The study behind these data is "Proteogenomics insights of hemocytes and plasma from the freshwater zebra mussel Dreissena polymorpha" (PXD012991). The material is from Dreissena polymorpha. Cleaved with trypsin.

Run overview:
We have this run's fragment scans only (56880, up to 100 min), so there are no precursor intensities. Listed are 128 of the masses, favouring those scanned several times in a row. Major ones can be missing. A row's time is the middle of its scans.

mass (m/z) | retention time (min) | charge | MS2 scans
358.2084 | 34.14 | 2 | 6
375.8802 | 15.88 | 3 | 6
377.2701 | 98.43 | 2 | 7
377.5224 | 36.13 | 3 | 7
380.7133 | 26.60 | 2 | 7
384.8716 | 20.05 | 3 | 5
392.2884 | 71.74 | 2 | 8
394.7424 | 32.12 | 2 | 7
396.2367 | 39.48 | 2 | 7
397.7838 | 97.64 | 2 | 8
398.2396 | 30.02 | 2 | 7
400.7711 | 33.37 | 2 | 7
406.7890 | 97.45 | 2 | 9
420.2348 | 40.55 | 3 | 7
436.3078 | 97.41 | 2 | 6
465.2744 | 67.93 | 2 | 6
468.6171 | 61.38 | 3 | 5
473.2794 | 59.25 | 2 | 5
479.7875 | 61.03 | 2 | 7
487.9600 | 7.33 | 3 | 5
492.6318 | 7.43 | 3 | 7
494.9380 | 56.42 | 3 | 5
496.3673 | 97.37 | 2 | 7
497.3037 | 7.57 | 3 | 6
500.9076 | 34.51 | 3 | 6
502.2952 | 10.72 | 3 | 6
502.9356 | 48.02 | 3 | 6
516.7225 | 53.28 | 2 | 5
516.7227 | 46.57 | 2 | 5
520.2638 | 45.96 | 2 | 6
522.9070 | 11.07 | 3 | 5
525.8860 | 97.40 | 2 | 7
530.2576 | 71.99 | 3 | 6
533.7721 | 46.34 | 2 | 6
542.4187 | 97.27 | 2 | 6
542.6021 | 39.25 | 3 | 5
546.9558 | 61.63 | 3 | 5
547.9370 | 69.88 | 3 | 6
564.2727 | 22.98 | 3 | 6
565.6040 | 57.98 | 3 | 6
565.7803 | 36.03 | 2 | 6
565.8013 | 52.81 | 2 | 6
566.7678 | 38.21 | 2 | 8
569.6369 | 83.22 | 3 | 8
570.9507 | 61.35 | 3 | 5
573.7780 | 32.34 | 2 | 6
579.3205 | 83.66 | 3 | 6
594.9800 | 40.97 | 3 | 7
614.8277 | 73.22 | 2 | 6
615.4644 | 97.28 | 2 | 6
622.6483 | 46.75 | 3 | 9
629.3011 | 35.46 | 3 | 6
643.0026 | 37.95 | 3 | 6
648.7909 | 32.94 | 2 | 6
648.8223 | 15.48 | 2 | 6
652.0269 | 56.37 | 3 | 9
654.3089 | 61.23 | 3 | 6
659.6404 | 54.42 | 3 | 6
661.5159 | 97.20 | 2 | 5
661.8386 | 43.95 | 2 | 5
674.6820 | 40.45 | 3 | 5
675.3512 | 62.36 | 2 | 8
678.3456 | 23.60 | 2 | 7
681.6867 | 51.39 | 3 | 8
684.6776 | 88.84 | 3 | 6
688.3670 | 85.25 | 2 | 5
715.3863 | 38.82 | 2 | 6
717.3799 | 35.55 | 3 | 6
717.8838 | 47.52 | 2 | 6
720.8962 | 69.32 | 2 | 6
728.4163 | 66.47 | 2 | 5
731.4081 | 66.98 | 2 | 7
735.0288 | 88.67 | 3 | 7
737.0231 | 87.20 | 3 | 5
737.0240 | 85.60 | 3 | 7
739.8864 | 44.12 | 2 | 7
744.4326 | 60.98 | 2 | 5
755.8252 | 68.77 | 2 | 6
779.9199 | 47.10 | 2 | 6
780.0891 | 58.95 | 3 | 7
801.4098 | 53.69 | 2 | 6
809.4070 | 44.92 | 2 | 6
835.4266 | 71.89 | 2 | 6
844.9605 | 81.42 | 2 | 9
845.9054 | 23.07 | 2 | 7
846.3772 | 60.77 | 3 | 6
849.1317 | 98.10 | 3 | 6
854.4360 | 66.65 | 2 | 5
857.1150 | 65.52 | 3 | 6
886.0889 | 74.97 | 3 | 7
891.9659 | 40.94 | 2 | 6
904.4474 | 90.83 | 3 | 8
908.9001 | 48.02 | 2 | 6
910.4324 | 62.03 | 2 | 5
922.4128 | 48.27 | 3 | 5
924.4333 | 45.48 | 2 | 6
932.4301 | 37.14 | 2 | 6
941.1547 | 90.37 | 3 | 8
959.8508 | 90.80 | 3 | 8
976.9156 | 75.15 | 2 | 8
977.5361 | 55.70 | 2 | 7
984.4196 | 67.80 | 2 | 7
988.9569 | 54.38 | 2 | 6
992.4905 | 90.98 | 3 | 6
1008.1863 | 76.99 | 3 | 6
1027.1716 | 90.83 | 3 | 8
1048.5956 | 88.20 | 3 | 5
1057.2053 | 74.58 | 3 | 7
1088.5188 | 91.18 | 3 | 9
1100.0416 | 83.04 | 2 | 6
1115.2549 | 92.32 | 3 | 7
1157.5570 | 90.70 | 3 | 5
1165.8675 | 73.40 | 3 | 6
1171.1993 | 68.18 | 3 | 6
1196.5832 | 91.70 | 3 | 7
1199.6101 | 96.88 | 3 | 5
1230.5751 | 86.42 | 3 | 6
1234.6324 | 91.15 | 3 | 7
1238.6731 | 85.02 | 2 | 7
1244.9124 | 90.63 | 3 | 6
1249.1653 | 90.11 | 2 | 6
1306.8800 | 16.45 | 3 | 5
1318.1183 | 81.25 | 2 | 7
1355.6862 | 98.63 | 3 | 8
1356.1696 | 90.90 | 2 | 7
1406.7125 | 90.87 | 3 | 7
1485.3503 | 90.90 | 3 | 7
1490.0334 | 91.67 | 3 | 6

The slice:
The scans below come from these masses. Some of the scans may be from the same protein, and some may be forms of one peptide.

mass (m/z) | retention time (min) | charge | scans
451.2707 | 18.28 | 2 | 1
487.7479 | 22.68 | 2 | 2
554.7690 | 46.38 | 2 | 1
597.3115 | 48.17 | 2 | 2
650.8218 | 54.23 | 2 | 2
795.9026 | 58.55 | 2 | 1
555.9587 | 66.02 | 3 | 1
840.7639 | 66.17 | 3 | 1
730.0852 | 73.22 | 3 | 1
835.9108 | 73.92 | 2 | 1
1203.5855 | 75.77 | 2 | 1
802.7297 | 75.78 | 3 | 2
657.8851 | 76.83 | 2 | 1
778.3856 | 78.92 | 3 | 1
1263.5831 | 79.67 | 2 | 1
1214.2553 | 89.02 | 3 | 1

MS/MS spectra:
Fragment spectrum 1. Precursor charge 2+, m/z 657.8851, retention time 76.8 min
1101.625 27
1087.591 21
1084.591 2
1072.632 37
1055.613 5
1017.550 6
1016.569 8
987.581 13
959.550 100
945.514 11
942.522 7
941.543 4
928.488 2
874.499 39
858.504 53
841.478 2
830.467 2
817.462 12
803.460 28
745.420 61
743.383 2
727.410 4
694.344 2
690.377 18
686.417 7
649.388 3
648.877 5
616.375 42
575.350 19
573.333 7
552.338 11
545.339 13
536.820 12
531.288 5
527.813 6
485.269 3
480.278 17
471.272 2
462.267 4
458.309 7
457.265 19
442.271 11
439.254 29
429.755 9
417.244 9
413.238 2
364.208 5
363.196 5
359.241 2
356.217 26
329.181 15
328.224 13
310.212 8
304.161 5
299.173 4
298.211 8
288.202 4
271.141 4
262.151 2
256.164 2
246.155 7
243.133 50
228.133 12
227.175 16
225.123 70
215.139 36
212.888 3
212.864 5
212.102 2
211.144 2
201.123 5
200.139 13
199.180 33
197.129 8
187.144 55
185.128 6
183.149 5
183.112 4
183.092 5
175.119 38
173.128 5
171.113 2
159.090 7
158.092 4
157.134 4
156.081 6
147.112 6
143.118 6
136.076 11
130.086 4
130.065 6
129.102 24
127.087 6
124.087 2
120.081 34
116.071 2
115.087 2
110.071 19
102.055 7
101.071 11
Peak annotations:
175.119 y1 +R
288.202 y2 +I
359.241 y3 +A
458.309 y4 +V
573.333 y5 +D
686.417 y6 +L
817.462 y7 +M
945.514 y8 +Q
1016.569 y9 +A
1087.591 y10 +A
227.175 b2 +LI
298.211 b3 +A
158.092 y1-17
928.488 y8-17
480.278 b5-17
199.180 a2
648.877 precursor-17^2
101.071 Q immonium
First choice: LIAAQMLDVAIR with an M+1 precursor
Match confidence: 0.90

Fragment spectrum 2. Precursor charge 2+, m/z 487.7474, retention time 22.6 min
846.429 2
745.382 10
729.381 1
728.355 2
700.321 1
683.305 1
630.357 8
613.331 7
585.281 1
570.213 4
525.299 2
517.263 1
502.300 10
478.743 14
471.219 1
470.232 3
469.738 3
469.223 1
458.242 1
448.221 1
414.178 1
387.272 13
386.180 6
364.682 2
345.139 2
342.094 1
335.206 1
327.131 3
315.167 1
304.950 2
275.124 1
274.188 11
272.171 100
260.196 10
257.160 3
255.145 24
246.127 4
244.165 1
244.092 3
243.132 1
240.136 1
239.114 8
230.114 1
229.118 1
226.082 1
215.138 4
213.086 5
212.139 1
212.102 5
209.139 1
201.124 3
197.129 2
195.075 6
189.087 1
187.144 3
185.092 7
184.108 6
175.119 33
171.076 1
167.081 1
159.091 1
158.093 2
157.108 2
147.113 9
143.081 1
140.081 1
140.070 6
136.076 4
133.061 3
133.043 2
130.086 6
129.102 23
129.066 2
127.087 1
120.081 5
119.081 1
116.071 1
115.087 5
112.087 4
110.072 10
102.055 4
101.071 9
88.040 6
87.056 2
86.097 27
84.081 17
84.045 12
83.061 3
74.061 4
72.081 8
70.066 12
Peak annotations:
175.119 y1 +R
274.188 y2 +V
387.272 y3 +I
502.300 y4 +D
630.357 y5 +Q
745.382 y6 +D
846.429 y7 +T
230.114 b2 +QT
345.139 b3 +D
157.108 y1-18
158.093 y1-17
257.160 y2-17
613.331 y5-17
728.355 y6-17
364.682 y6-17^2
212.102 b2-18
213.086 b2-17
327.131 b3-18
570.213 b5-18
683.305 b6-18
101.071 a1
478.743 precursor-18^2
72.081 V immonium
74.061 T immonium
84.045 Q-17 immonium
86.097 L/I immonium
88.040 D immonium
112.087 R-17 immonium
First choice: QTDQDIVR
Match confidence: 0.99

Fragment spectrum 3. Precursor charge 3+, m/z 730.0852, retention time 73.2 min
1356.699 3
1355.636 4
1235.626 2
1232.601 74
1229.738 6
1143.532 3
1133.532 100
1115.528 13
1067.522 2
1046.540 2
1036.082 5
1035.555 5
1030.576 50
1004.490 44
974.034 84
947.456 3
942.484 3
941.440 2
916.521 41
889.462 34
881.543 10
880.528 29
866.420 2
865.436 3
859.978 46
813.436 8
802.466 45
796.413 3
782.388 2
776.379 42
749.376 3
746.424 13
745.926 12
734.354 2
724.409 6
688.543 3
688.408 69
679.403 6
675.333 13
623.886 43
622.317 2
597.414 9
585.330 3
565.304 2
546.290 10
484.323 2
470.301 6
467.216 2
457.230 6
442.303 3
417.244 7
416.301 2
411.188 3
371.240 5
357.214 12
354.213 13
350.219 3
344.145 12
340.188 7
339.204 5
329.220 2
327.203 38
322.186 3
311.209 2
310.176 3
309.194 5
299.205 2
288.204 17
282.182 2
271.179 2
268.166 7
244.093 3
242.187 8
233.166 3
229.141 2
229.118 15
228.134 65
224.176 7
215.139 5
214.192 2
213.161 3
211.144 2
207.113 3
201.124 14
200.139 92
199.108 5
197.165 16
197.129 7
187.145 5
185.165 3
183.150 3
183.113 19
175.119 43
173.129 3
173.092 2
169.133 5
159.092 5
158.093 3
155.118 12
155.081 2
Peak annotations:
175.119 y1 +R
371.240 y3 +PV
484.323 y4 +L
597.414 y5 +I
299.205 y5^2
880.528 y8 +PGE
623.886 y11^2 +PLR
688.408 y12^2 +E
745.926 y13^2 +D
802.466 y14^2 +L
859.978 y15^2 +D
916.521 y16^2 +I
974.034 y17^2 +D
1030.576 y18^2 +L
242.187 b2 +KL
357.214 b3 +D
470.301 b4 +I
585.330 b5 +D
813.436 b7 +LD
942.484 b8 +E
796.413 b14^2
158.093 y1-17
354.213 y3-17
1229.738 y11-17
679.403 y12-18^2
224.176 b2-18
339.204 b3-18
340.188 b3-17
214.192 a2
329.220 a3
442.303 a4
724.409 precursor-17^3
155.081 int. PG
169.133 int. PV-28
183.150 int. PL-28
197.129 int. PV
201.124 int. LD-28
211.144 int. PL
229.118 int. LD
344.145 int. DID
457.230 int. LDID
746.424 y13^2 iso1
First choice: KLDIDLDEPLRPGEILPVR
Match confidence: 0.99
Looks chimeric with: NLVEDITEEEIR (2+), giving b2 228.134, y2 288.204, b3 327.203, y3 417.244, y4 546.290, y5 675.333, y6 776.379, y7 889.462, y8 1004.490, y9 1133.532, y10 1232.601

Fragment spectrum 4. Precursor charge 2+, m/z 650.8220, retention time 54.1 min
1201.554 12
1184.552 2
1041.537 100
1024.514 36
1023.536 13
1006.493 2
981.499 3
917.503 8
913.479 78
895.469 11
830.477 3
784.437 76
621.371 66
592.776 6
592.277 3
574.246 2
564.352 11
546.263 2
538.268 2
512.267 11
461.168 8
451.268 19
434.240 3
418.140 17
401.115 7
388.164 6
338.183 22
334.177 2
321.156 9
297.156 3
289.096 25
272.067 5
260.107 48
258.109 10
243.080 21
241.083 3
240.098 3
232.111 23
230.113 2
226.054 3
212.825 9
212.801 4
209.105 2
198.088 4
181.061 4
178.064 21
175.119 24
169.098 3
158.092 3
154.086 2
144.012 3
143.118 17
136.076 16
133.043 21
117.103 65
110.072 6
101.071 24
Peak annotations:
175.119 y1 +R
338.183 y2 +Y
451.268 y3 +L
564.352 y4 +L
621.371 y5 +G
784.437 y6 +Y
913.479 y7 +E
1041.537 y8 +Q
260.107 b2 +VC(+57.02)
388.164 b3 +Q
158.092 y1-17
321.156 y2-17
434.240 y3-17
895.469 y7-18
1023.536 y8-18
1024.514 y8-17
512.267 y8-18^2
1184.552 y9-17
592.277 y9-18^2
592.776 y9-17^2
232.111 a2
230.113 int. QE-28
240.098 int. QE-18
258.109 int. QE
289.096 int. C(+57.02)Q
334.177 int. YGL
418.140 int. C(+57.02)QE
101.071 Q immonium
133.043 C(cam) immonium
136.076 Y immonium
First choice: VC(+57.02)QEYGLLYR
Match confidence: 0.99

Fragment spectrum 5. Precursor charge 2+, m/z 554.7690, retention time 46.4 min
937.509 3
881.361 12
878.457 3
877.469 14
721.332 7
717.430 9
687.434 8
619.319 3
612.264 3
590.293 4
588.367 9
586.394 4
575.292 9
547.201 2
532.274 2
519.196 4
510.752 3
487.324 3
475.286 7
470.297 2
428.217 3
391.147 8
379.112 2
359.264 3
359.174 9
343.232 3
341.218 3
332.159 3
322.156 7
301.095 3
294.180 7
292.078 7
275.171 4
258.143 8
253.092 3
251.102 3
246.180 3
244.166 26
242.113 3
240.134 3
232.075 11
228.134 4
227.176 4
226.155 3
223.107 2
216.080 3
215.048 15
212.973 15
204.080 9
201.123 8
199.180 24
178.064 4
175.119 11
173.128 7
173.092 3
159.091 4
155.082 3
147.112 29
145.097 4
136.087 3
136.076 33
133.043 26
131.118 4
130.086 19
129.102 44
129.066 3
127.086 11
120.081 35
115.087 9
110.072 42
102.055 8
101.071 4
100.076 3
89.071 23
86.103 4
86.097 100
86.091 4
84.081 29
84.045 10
Peak annotations:
147.112 y1 +K
246.180 y2 +V
359.264 y3 +L
487.324 y4 +Q
244.166 y4^2
586.394 y5 +V
717.430 y6 +M
877.469 y7 +C(+57.02)
232.075 b2 +AC(+57.02)
129.102 y1-18
130.086 y1-17
470.297 y4-17
204.080 a2
341.218 int. VQL
359.174 int. MVQ
391.147 int. C(+57.02)MV
84.045 Q-17 immonium
84.081 K-17 immonium
86.097 L/I immonium
101.071 Q immonium
133.043 C(cam) immonium
First choice: AC(+57.02)C(+57.02)MVQLVK
Match confidence: 0.99

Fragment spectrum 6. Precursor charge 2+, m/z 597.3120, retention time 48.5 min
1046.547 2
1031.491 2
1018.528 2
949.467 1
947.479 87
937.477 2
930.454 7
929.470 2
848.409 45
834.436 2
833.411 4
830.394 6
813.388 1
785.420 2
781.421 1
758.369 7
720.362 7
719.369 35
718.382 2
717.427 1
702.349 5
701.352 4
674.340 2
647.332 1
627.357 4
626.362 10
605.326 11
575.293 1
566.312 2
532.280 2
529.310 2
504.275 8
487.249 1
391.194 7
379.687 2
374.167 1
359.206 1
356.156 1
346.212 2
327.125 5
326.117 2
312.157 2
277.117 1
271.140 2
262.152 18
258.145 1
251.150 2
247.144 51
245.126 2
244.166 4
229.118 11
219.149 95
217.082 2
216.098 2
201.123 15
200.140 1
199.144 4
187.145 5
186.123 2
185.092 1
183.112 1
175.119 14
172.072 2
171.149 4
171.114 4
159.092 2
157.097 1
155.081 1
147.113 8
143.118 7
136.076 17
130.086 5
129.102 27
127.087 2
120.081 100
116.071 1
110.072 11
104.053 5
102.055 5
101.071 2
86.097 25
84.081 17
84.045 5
Peak annotations:
175.119 y1 +R
262.152 y2 +S
391.194 y3 +E
504.275 y4 +L
605.326 y5 +T
719.369 y6 +N
848.409 y7 +E
947.479 y8 +V
1046.547 y9 +V
247.144 b2 +FV
346.212 b3 +V
245.126 y2-17
374.167 y3-17
487.249 y4-17
701.352 y6-18
830.394 y7-18
929.470 y8-18
930.454 y8-17
785.420 b7-18
219.149 a2
171.149 int. VV-28
199.144 int. VV
201.123 int. VE-28
216.098 int. NT
217.082 int. ES
229.118 int. VE
84.045 E-18 immonium
86.097 L/I immonium
102.055 E immonium
120.081 F immonium
First choice: FVVENTLESR
Match confidence: 0.99

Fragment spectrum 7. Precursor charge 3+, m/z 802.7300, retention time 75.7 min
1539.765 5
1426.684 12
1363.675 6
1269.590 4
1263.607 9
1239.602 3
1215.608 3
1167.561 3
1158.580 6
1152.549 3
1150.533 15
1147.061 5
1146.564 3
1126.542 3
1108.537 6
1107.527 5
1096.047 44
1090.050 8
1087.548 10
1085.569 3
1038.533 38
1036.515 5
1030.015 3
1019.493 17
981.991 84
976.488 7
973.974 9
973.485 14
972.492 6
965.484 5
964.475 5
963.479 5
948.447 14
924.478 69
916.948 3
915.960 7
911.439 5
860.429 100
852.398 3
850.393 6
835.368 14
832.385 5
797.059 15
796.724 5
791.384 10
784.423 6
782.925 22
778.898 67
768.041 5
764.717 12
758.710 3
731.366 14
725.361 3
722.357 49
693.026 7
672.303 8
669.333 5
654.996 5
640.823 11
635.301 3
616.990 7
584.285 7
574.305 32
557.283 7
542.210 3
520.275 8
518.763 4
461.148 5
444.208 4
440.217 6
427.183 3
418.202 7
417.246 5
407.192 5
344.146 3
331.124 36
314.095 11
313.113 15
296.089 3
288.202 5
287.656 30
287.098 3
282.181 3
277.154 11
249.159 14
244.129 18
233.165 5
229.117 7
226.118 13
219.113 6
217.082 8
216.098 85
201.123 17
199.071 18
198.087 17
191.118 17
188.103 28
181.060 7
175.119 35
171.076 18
Peak annotations:
175.119 y1 +R
418.202 y3 +NE
574.305 y4 +R
287.656 y4^2
852.398 y6 +YD
965.484 y7 +L
1036.515 y8 +A
518.763 y8^2
1167.561 y9 +M
584.285 y9^2
640.823 y10^2 +L
722.357 y11^2 +Y
778.898 y12^2 +I
860.429 y13^2 +Y
924.478 y14^2 +K
981.991 y15^2 +D
1038.533 y16^2 +I
1096.047 y17^2 +D
1146.564 y18^2 +T
764.717 y18^3
216.098 b2 +NT
331.124 b3 +D
444.208 b4 +I
850.393 b7 +DKY
963.479 b8 +I
1126.542 b9 +Y
916.948 b15^2
557.283 y4-17
672.303 y5-17
835.368 y6-17
948.447 y7-17
1019.493 y8-17
1150.533 y9-17
1263.607 y10-17
1426.684 y11-17
1539.765 y12-17
915.960 y14-17^2
973.485 y15-17^2
1030.015 y16-17^2
198.087 b2-18
199.071 b2-17
313.113 b3-18
314.095 b3-17
427.183 b4-17
542.210 b5-17
832.385 b7-18
1108.537 b9-18
1107.527 b18-18^2
188.103 a2
796.724 precursor-18^3
797.059 precursor-17^3
201.123 int. DI-28
217.082 int. TD
229.117 int. DI
244.129 int. DK
249.159 int. YI-28
277.154 int. YI
344.146 int. DID
407.192 int. DKY
440.217 int. YIY
520.275 int. IDKY
964.475 b8 iso1
1147.061 y18^2 iso1
First choice: NTDIDKYIYLMALYDRNER
Match confidence: 0.99

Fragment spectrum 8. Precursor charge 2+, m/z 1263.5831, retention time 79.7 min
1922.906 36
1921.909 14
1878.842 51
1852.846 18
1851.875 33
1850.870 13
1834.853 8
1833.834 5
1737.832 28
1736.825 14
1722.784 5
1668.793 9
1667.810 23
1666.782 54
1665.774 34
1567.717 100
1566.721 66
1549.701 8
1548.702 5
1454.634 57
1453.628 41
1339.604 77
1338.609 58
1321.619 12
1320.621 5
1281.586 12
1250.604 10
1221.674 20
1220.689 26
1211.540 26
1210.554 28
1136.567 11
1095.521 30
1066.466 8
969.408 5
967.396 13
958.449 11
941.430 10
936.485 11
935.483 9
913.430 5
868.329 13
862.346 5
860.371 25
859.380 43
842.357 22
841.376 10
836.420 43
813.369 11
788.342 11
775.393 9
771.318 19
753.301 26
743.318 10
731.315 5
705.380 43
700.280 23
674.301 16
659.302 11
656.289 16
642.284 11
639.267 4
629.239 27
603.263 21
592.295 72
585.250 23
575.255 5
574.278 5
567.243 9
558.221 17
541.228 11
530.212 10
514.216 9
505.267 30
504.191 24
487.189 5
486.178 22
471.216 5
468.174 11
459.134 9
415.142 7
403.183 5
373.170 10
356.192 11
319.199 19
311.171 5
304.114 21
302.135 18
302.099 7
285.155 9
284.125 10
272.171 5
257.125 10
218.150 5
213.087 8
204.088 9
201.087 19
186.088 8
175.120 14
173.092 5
Peak annotations: -
First choice: none found
Seems to contain ions of: AETSDVANAVLDGADC(+57.02)VMLSGETAK (2+), giving b2 201.087, y2 218.150, b3 302.135, y3 319.199, b5 504.191, y6 592.295, b6 603.263, b7 674.301, y7 705.380, b8 788.342, y8 836.420, b9 859.380, y9 935.483, b10 958.449, y10 1095.521, y12 1281.586, y13 1338.609, y14 1453.628, y15 1566.721, y16 1665.774, y17 1736.825, y18 1850.870, y19 1921.909

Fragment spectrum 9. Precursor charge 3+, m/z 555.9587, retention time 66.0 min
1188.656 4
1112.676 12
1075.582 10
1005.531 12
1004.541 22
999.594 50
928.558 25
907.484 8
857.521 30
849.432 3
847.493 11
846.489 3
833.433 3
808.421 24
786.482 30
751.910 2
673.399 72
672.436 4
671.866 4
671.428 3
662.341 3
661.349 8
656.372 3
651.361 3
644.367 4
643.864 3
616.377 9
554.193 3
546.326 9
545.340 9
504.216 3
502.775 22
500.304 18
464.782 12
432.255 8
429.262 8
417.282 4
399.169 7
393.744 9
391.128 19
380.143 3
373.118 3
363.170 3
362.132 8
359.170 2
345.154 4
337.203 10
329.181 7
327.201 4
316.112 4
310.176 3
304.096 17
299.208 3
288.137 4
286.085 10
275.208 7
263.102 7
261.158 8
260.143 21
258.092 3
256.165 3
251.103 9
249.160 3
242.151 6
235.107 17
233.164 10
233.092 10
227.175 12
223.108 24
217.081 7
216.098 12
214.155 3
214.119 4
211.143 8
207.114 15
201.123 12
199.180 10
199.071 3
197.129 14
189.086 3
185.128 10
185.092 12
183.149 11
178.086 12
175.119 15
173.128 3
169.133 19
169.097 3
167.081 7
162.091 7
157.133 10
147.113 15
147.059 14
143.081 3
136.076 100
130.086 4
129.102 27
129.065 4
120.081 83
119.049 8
Peak annotations: -
First choice: none found
Seems to contain ions of: FSQILAPVFDEAAKK (3+), giving y1 147.113, b2 235.107, y2 275.208, y4 417.282, y5 546.326, y6 661.349, y7 808.421, y8 907.484, y9 1004.541, y10 1075.582, y11 1188.656

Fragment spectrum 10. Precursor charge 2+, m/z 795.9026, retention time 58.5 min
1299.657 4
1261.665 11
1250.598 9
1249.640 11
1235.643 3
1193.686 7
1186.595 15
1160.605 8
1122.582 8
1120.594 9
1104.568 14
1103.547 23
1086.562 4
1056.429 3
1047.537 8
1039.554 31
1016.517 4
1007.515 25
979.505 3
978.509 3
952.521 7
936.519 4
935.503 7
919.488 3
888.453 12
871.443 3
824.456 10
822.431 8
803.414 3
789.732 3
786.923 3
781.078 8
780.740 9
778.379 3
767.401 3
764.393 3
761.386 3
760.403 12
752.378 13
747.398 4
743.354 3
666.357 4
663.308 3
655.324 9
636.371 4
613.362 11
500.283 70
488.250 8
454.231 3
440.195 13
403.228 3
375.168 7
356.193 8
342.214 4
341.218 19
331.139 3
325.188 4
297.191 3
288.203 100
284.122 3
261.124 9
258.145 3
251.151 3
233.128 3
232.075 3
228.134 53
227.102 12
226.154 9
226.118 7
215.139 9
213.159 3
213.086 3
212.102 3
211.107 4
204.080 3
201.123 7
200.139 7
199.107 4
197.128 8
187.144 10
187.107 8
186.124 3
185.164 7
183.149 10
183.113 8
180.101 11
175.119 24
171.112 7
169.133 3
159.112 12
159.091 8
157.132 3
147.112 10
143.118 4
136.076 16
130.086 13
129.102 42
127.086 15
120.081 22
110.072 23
Peak annotations:
175.119 y1 +R
288.203 y2 +L
403.228 y3 +D
500.283 y4 +P
613.362 y5 +I
760.403 y6 +M(+15.99)
888.453 y7 +Q
1016.517 y8 +Q
1103.547 y9 +S
1250.598 y10 +M(+15.99)
228.134 b2 +LN
341.218 b3 +L
488.250 b4 +M(+15.99)
824.456 y7-64
871.443 y7-17
952.521 y8-64
1039.554 y9-64
211.107 b2-17
767.401 b7-64
200.139 a2
375.168 int. NLM(+15.99)
First choice: LNLM(+15.99)SQQM(+15.99)IPDLR
Match confidence: 0.99

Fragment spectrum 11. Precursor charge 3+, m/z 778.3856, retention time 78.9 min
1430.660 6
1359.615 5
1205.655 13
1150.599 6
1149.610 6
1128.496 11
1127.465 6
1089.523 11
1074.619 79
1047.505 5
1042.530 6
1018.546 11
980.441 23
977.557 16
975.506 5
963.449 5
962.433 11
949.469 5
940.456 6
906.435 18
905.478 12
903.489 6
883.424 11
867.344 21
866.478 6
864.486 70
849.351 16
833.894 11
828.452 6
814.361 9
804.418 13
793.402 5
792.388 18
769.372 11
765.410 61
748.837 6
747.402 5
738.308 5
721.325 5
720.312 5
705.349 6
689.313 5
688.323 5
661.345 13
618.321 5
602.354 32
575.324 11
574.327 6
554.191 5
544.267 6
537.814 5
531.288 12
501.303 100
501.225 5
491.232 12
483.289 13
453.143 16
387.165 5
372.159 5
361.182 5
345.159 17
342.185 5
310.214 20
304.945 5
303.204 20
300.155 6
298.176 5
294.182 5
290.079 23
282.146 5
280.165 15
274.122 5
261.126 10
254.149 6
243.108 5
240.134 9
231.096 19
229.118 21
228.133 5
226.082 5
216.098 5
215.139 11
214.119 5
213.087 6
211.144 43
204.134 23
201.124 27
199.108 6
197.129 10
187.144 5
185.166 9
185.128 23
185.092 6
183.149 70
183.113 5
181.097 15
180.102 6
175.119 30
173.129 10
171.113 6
Peak annotations:
204.134 y2 +GK
303.204 y3 +V
501.303 y5 +PT
602.354 y6 +T
765.410 y7 +Y
864.486 y8 +V
977.557 y9 +I
1074.619 y10 +P
537.814 y10^2
1205.655 y11 +M
185.128 b2 +AL
345.159 b3 +C(+57.02)
738.308 b6 +EYT
867.344 b7 +E
980.441 b8 +L
1127.465 b9 +M(+15.99)
483.289 y5-18
747.402 y7-18
720.312 b6-18
849.351 b7-18
962.433 b8-18
171.113 int. TP-28
173.129 int. TV-28
181.097 int. TP-18
183.113 int. TV-18
183.149 int. PI-28
199.108 int. TP
201.124 int. TV
211.144 int. PI
213.087 int. TE-18
231.096 int. TE
261.126 int. LM(+15.99)
274.122 int. LC(+57.02)
280.165 int. PTV-18
282.146 int. TPT-18
290.079 int. C(+57.02)E
298.176 int. PTV
300.155 int. TPT
310.214 int. PIV
342.185 int. MPI
453.143 int. C(+57.02)EY
554.191 int. C(+57.02)EYT
574.327 int. PIVYT
First choice: ALC(+57.02)EYTELM(+15.99)MPIVYTPTVGK with an M+1 precursor
Match confidence: 0.95

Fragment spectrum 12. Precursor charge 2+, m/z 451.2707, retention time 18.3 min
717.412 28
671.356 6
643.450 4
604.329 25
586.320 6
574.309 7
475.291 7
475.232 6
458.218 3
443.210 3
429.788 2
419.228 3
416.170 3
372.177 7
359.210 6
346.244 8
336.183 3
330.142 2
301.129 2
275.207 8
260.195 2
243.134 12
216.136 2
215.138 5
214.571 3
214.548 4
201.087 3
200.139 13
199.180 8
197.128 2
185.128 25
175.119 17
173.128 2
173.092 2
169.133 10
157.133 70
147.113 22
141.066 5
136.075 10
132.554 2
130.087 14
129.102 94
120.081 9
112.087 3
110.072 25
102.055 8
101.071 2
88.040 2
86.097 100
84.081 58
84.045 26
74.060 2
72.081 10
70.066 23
Peak annotations:
147.113 y1 +K
275.207 y2 +K
346.244 y3 +A
475.291 y4 +E
604.329 y5 +E
717.412 y6 +I
359.210 y6^2
185.128 b2 +AL
129.102 y1-18
130.087 y1-17
586.320 y5-18
157.133 a2
173.092 int. EA-28
200.139 int. AK
201.087 int. EA
215.138 int. IE-28
243.134 int. IE
372.177 int. IEE
443.210 int. IEEA
84.045 E-18 immonium
84.081 K-17 immonium
86.097 L/I immonium
102.055 E immonium
First choice: ALIEEAKK
Match confidence: 0.99

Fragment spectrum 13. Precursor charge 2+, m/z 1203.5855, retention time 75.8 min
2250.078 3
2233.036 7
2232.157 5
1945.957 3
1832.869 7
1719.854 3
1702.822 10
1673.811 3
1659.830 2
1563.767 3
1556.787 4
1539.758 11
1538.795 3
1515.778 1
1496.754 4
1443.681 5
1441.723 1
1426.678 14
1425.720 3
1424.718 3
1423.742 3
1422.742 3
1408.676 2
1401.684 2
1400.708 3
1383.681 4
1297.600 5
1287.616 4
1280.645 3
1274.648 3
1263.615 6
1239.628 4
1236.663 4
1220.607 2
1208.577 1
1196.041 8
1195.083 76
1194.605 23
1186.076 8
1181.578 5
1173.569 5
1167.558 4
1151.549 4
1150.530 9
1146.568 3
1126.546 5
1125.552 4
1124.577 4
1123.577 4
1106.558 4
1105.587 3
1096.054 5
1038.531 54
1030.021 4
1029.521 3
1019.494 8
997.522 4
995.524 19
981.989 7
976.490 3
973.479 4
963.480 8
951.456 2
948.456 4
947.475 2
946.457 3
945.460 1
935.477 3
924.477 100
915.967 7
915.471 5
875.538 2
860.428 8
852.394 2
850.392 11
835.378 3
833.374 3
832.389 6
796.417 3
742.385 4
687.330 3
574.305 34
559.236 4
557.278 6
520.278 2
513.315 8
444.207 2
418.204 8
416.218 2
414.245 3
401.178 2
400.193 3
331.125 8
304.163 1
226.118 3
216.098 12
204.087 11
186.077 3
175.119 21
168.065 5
The same neutral mass as scan 7, at another charge and at about the same time. The peaks in common include that scan's y6, y9, y13^2, y14^2, y15^2, y16^2, y17^2 and y18^2.
Peak annotations:
175.119 y1 +R
304.163 y2 +E
418.204 y3 +N
574.305 y4 +R
852.394 y6 +YD
1167.558 y9 +MAL
1280.645 y10 +L
1556.787 y12 +IY
1719.854 y13 +Y
860.428 y13^2
924.477 y14^2 +K
981.989 y15^2 +D
1038.531 y16^2 +I
1096.054 y17^2 +D
1146.568 y18^2 +T
216.098 b2 +NT
331.125 b3 +D
444.207 b4 +I
559.236 b5 +D
687.330 b6 +K
850.392 b7 +Y
963.480 b8 +I
1126.546 b9 +Y
1239.628 b10 +L
1832.869 b15
400.193 y3-18
401.178 y3-17
557.278 y4-17
947.475 y7-18
948.456 y7-17
1019.494 y8-17
1150.530 y9-17
1263.615 y10-17
1426.678 y11-17
1539.758 y12-17
1702.822 y13-17
915.471 y14-18^2
915.967 y14-17^2
1945.957 y15-17
973.479 y15-17^2
1029.521 y16-18^2
1030.021 y16-17^2
832.389 b7-18
833.374 b7-17
945.460 b8-18
946.457 b8-17
935.477 a8
1195.083 precursor-17^2
520.278 int. IDKY
First choice: NTDIDKYIYLMALYDRNER
Match confidence: 0.90

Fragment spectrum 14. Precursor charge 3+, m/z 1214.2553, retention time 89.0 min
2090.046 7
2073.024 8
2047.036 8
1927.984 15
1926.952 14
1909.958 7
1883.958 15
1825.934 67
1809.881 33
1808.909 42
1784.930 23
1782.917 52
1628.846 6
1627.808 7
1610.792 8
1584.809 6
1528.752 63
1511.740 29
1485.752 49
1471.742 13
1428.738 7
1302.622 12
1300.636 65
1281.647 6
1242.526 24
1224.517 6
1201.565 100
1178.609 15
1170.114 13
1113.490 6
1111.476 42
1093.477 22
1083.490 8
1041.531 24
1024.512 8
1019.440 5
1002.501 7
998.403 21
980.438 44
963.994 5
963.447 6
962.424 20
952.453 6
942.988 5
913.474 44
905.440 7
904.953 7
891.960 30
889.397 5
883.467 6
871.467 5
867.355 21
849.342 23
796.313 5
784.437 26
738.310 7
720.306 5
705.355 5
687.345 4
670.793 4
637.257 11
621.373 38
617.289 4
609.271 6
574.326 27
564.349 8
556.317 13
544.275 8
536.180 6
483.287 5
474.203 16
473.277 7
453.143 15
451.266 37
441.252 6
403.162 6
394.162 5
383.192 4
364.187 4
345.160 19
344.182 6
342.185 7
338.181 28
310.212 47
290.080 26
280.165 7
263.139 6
Against scan 4, the neutral mass is about 2340.11 Da heavier. The peaks in common include scan 4's y2, y3, y4, y5, y6, y7 and y8.
Peak annotations:
338.181 y2 +YR
451.266 y3 +L
564.349 y4 +L
621.373 y5 +G
784.437 y6 +Y
913.474 y7 +E
1041.531 y8 +Q
1201.565 y9 +C(+57.02)
1300.636 y10 +V
1471.742 y11 +K(+43.01)
1528.752 y12 +G
1627.808 y13 +V
1825.934 y15 +PT
1926.952 y16 +T
963.994 y16^2
2090.046 y17 +Y
345.160 b3 +ALC(+57.02)
474.203 b4 +E
637.257 b5 +Y
738.310 b6 +T
867.355 b7 +E
980.438 b8 +L
1111.476 b9 +M
1242.526 b10 +M
1024.512 y8-17
1511.740 y12-17
1610.792 y13-17
1808.909 y15-17
904.953 y15-17^2
1909.958 y16-17
2073.024 y17-17
720.306 b6-18
849.342 b7-18
962.424 b8-18
1093.477 b9-18
1224.517 b10-18
609.271 a5
1083.490 a9
263.139 int. VY
290.080 int. C(+57.02)E
310.212 int. PIV
342.185 int. MPI
344.182 int. TEL
364.187 int. VYT
394.162 int. EYT
403.162 int. LC(+57.02)E
441.252 int. MPIV
453.143 int. C(+57.02)EY
473.277 int. PIVY
574.326 int. PIVYT
First choice: ALC(+57.02)EYTELMMPIVYTPTVGK(+43.01)VC(+57.02)QEYGLLYR
Match confidence: 0.90

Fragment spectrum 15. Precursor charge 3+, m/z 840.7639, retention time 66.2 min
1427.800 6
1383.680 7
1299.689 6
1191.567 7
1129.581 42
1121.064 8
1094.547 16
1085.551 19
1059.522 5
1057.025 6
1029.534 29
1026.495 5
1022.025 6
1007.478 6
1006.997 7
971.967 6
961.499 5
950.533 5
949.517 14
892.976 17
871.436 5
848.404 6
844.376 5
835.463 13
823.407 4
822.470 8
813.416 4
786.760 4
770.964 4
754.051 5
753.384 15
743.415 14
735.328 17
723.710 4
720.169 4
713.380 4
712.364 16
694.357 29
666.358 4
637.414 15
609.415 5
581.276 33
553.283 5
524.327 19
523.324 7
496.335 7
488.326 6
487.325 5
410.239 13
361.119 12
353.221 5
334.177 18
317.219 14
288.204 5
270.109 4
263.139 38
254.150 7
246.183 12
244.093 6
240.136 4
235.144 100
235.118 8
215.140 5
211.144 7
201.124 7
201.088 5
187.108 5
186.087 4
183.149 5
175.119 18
Peak annotations:
246.183 y2 +VK
317.219 y3 +A
1299.689 y11
1427.800 y12 +K
835.463 y14^2 +EI
892.976 y15^2 +D
949.517 y16^2 +L
1029.534 y17^2 +C(+57.02)
1129.581 y19^2 +AE
753.384 y19^3
263.139 b2 +YV
334.177 b3 +A
1085.551 y18-17^2
1121.064 y19-17^2
235.144 a2
201.088 int. AE
244.093 int. NE
361.119 int. AEC(+57.02)
First choice: YVAEC(+57.02)LDEIKNELRQENVAVK
Match confidence: 0.99

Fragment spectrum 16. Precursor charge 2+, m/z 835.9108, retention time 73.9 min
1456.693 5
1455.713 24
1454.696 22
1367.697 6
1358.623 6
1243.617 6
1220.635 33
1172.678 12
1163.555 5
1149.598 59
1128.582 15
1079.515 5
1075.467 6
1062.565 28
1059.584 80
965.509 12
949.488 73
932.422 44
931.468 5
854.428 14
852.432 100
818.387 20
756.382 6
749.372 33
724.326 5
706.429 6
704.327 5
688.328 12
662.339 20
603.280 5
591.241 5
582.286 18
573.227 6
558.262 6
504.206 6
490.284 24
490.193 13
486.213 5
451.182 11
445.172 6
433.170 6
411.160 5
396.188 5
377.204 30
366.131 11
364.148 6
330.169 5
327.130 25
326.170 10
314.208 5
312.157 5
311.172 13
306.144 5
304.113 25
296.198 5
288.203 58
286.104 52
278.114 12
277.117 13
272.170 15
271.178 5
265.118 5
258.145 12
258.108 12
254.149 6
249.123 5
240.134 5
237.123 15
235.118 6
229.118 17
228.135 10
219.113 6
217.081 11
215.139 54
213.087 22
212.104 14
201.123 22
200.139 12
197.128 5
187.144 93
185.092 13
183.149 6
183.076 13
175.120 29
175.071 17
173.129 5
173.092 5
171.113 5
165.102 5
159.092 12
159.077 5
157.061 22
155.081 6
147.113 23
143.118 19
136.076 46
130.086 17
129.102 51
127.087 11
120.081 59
Peak annotations:
147.113 y1 +K
377.204 y3 +TE
490.284 y4 +L
662.339 y6 +GD
749.372 y7 +S
949.488 y9 +LS
1062.565 y10 +L
1149.598 y11 +S
1220.635 y12 +A
1367.697 y13 +F
175.071 b2 +SS
304.113 b3 +E
451.182 b4 +F
129.102 y1-18
130.086 y1-17
258.145 y2-18
818.387 y8-18
931.468 y9-18
157.061 b2-18
286.104 b3-18
433.170 b4-18
504.206 b5-18
591.241 b6-18
704.327 b7-18
296.198 int. SLL-18
306.144 int. FAS
314.208 int. SLL
364.148 int. SEF
120.081 F immonium
First choice: SSEFASLLSSGDLTEK
Match confidence: 0.99

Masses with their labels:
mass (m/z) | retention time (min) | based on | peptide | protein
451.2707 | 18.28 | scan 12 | ALIEEAKK | V-type proton ATPase subunit E (A0A9D4HSQ5)
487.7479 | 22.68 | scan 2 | QTDQDIVR | V-type proton ATPase subunit E (A0A9D4HSQ5)
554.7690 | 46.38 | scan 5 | AC(+57.02)C(+57.02)MVQLVK | AP-3 complex subunit delta domain-containing protein (A0A9D4BKP6)
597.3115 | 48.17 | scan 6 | FVVENTLESR | V-type proton ATPase subunit E (A0A9D4HSQ5)
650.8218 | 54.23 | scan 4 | VC(+57.02)QEYGLLYR | Malic enzyme N-terminal domain-containing protein (A0A9D4CID9)
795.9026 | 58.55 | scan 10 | LNLM(+15.99)SQQM(+15.99)IPDLR | V-type proton ATPase subunit E (A0A9D4HSQ5)
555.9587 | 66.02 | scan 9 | unlabelled | -
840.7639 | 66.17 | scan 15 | YVAEC(+57.02)LDEIKNELRQENVAVK | AP-3 complex subunit delta domain-containing protein (A0A9D4BKP6)
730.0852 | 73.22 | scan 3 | KLDIDLDEPLRPGEILPVR | AP-3 complex subunit delta domain-containing protein (A0A9D4BKP6)
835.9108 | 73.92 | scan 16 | SSEFASLLSSGDLTEK | AP-3 complex subunit delta domain-containing protein (A0A9D4BKP6)
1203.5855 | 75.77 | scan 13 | NTDIDKYIYLMALYDRNER | Malic enzyme N-terminal domain-containing protein (A0A9D4CID9)
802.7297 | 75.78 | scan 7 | NTDIDKYIYLMALYDRNER | Malic enzyme N-terminal domain-containing protein (A0A9D4CID9)
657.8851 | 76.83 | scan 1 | LIAAQMLDVAIR with an M+1 precursor | AP-3 complex subunit delta domain-containing protein (A0A9D4BKP6)
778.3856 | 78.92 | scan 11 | ALC(+57.02)EYTELM(+15.99)MPIVYTPTVGK with an M+1 precursor | Malic enzyme N-terminal domain-containing protein (A0A9D4CID9)
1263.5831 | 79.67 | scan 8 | unlabelled | -
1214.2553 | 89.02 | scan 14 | ALC(+57.02)EYTELMMPIVYTPTVGK(+43.01)VC(+57.02)QEYGLLYR | Malic enzyme N-terminal domain-containing protein (A0A9D4CID9)

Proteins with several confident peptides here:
- Scans 1, 3, 5, 15 and 16: 5 peptides of AP-3 complex subunit delta domain-containing protein (DPMN_085914, A0A9D4BKP6). These scans cover residues 35-55, 447-458, 583-591, 821-839 and 1182-1197 of its 1283 residues.
- Scans 2, 6, 10 and 12: 4 peptides of V-type proton ATPase subunit E (DPMN_054015, A0A9D4HSQ5). These scans cover residues 93-100, 138-145 and 192-214 of its 228 residues.
- Scans 4, 7, 11, 13 and 14: 4 peptides of Malic enzyme N-terminal domain-containing protein (DPMN_050876, A0A9D4CID9). These scans cover residues 29-47 and 52-81 of its 84 residues.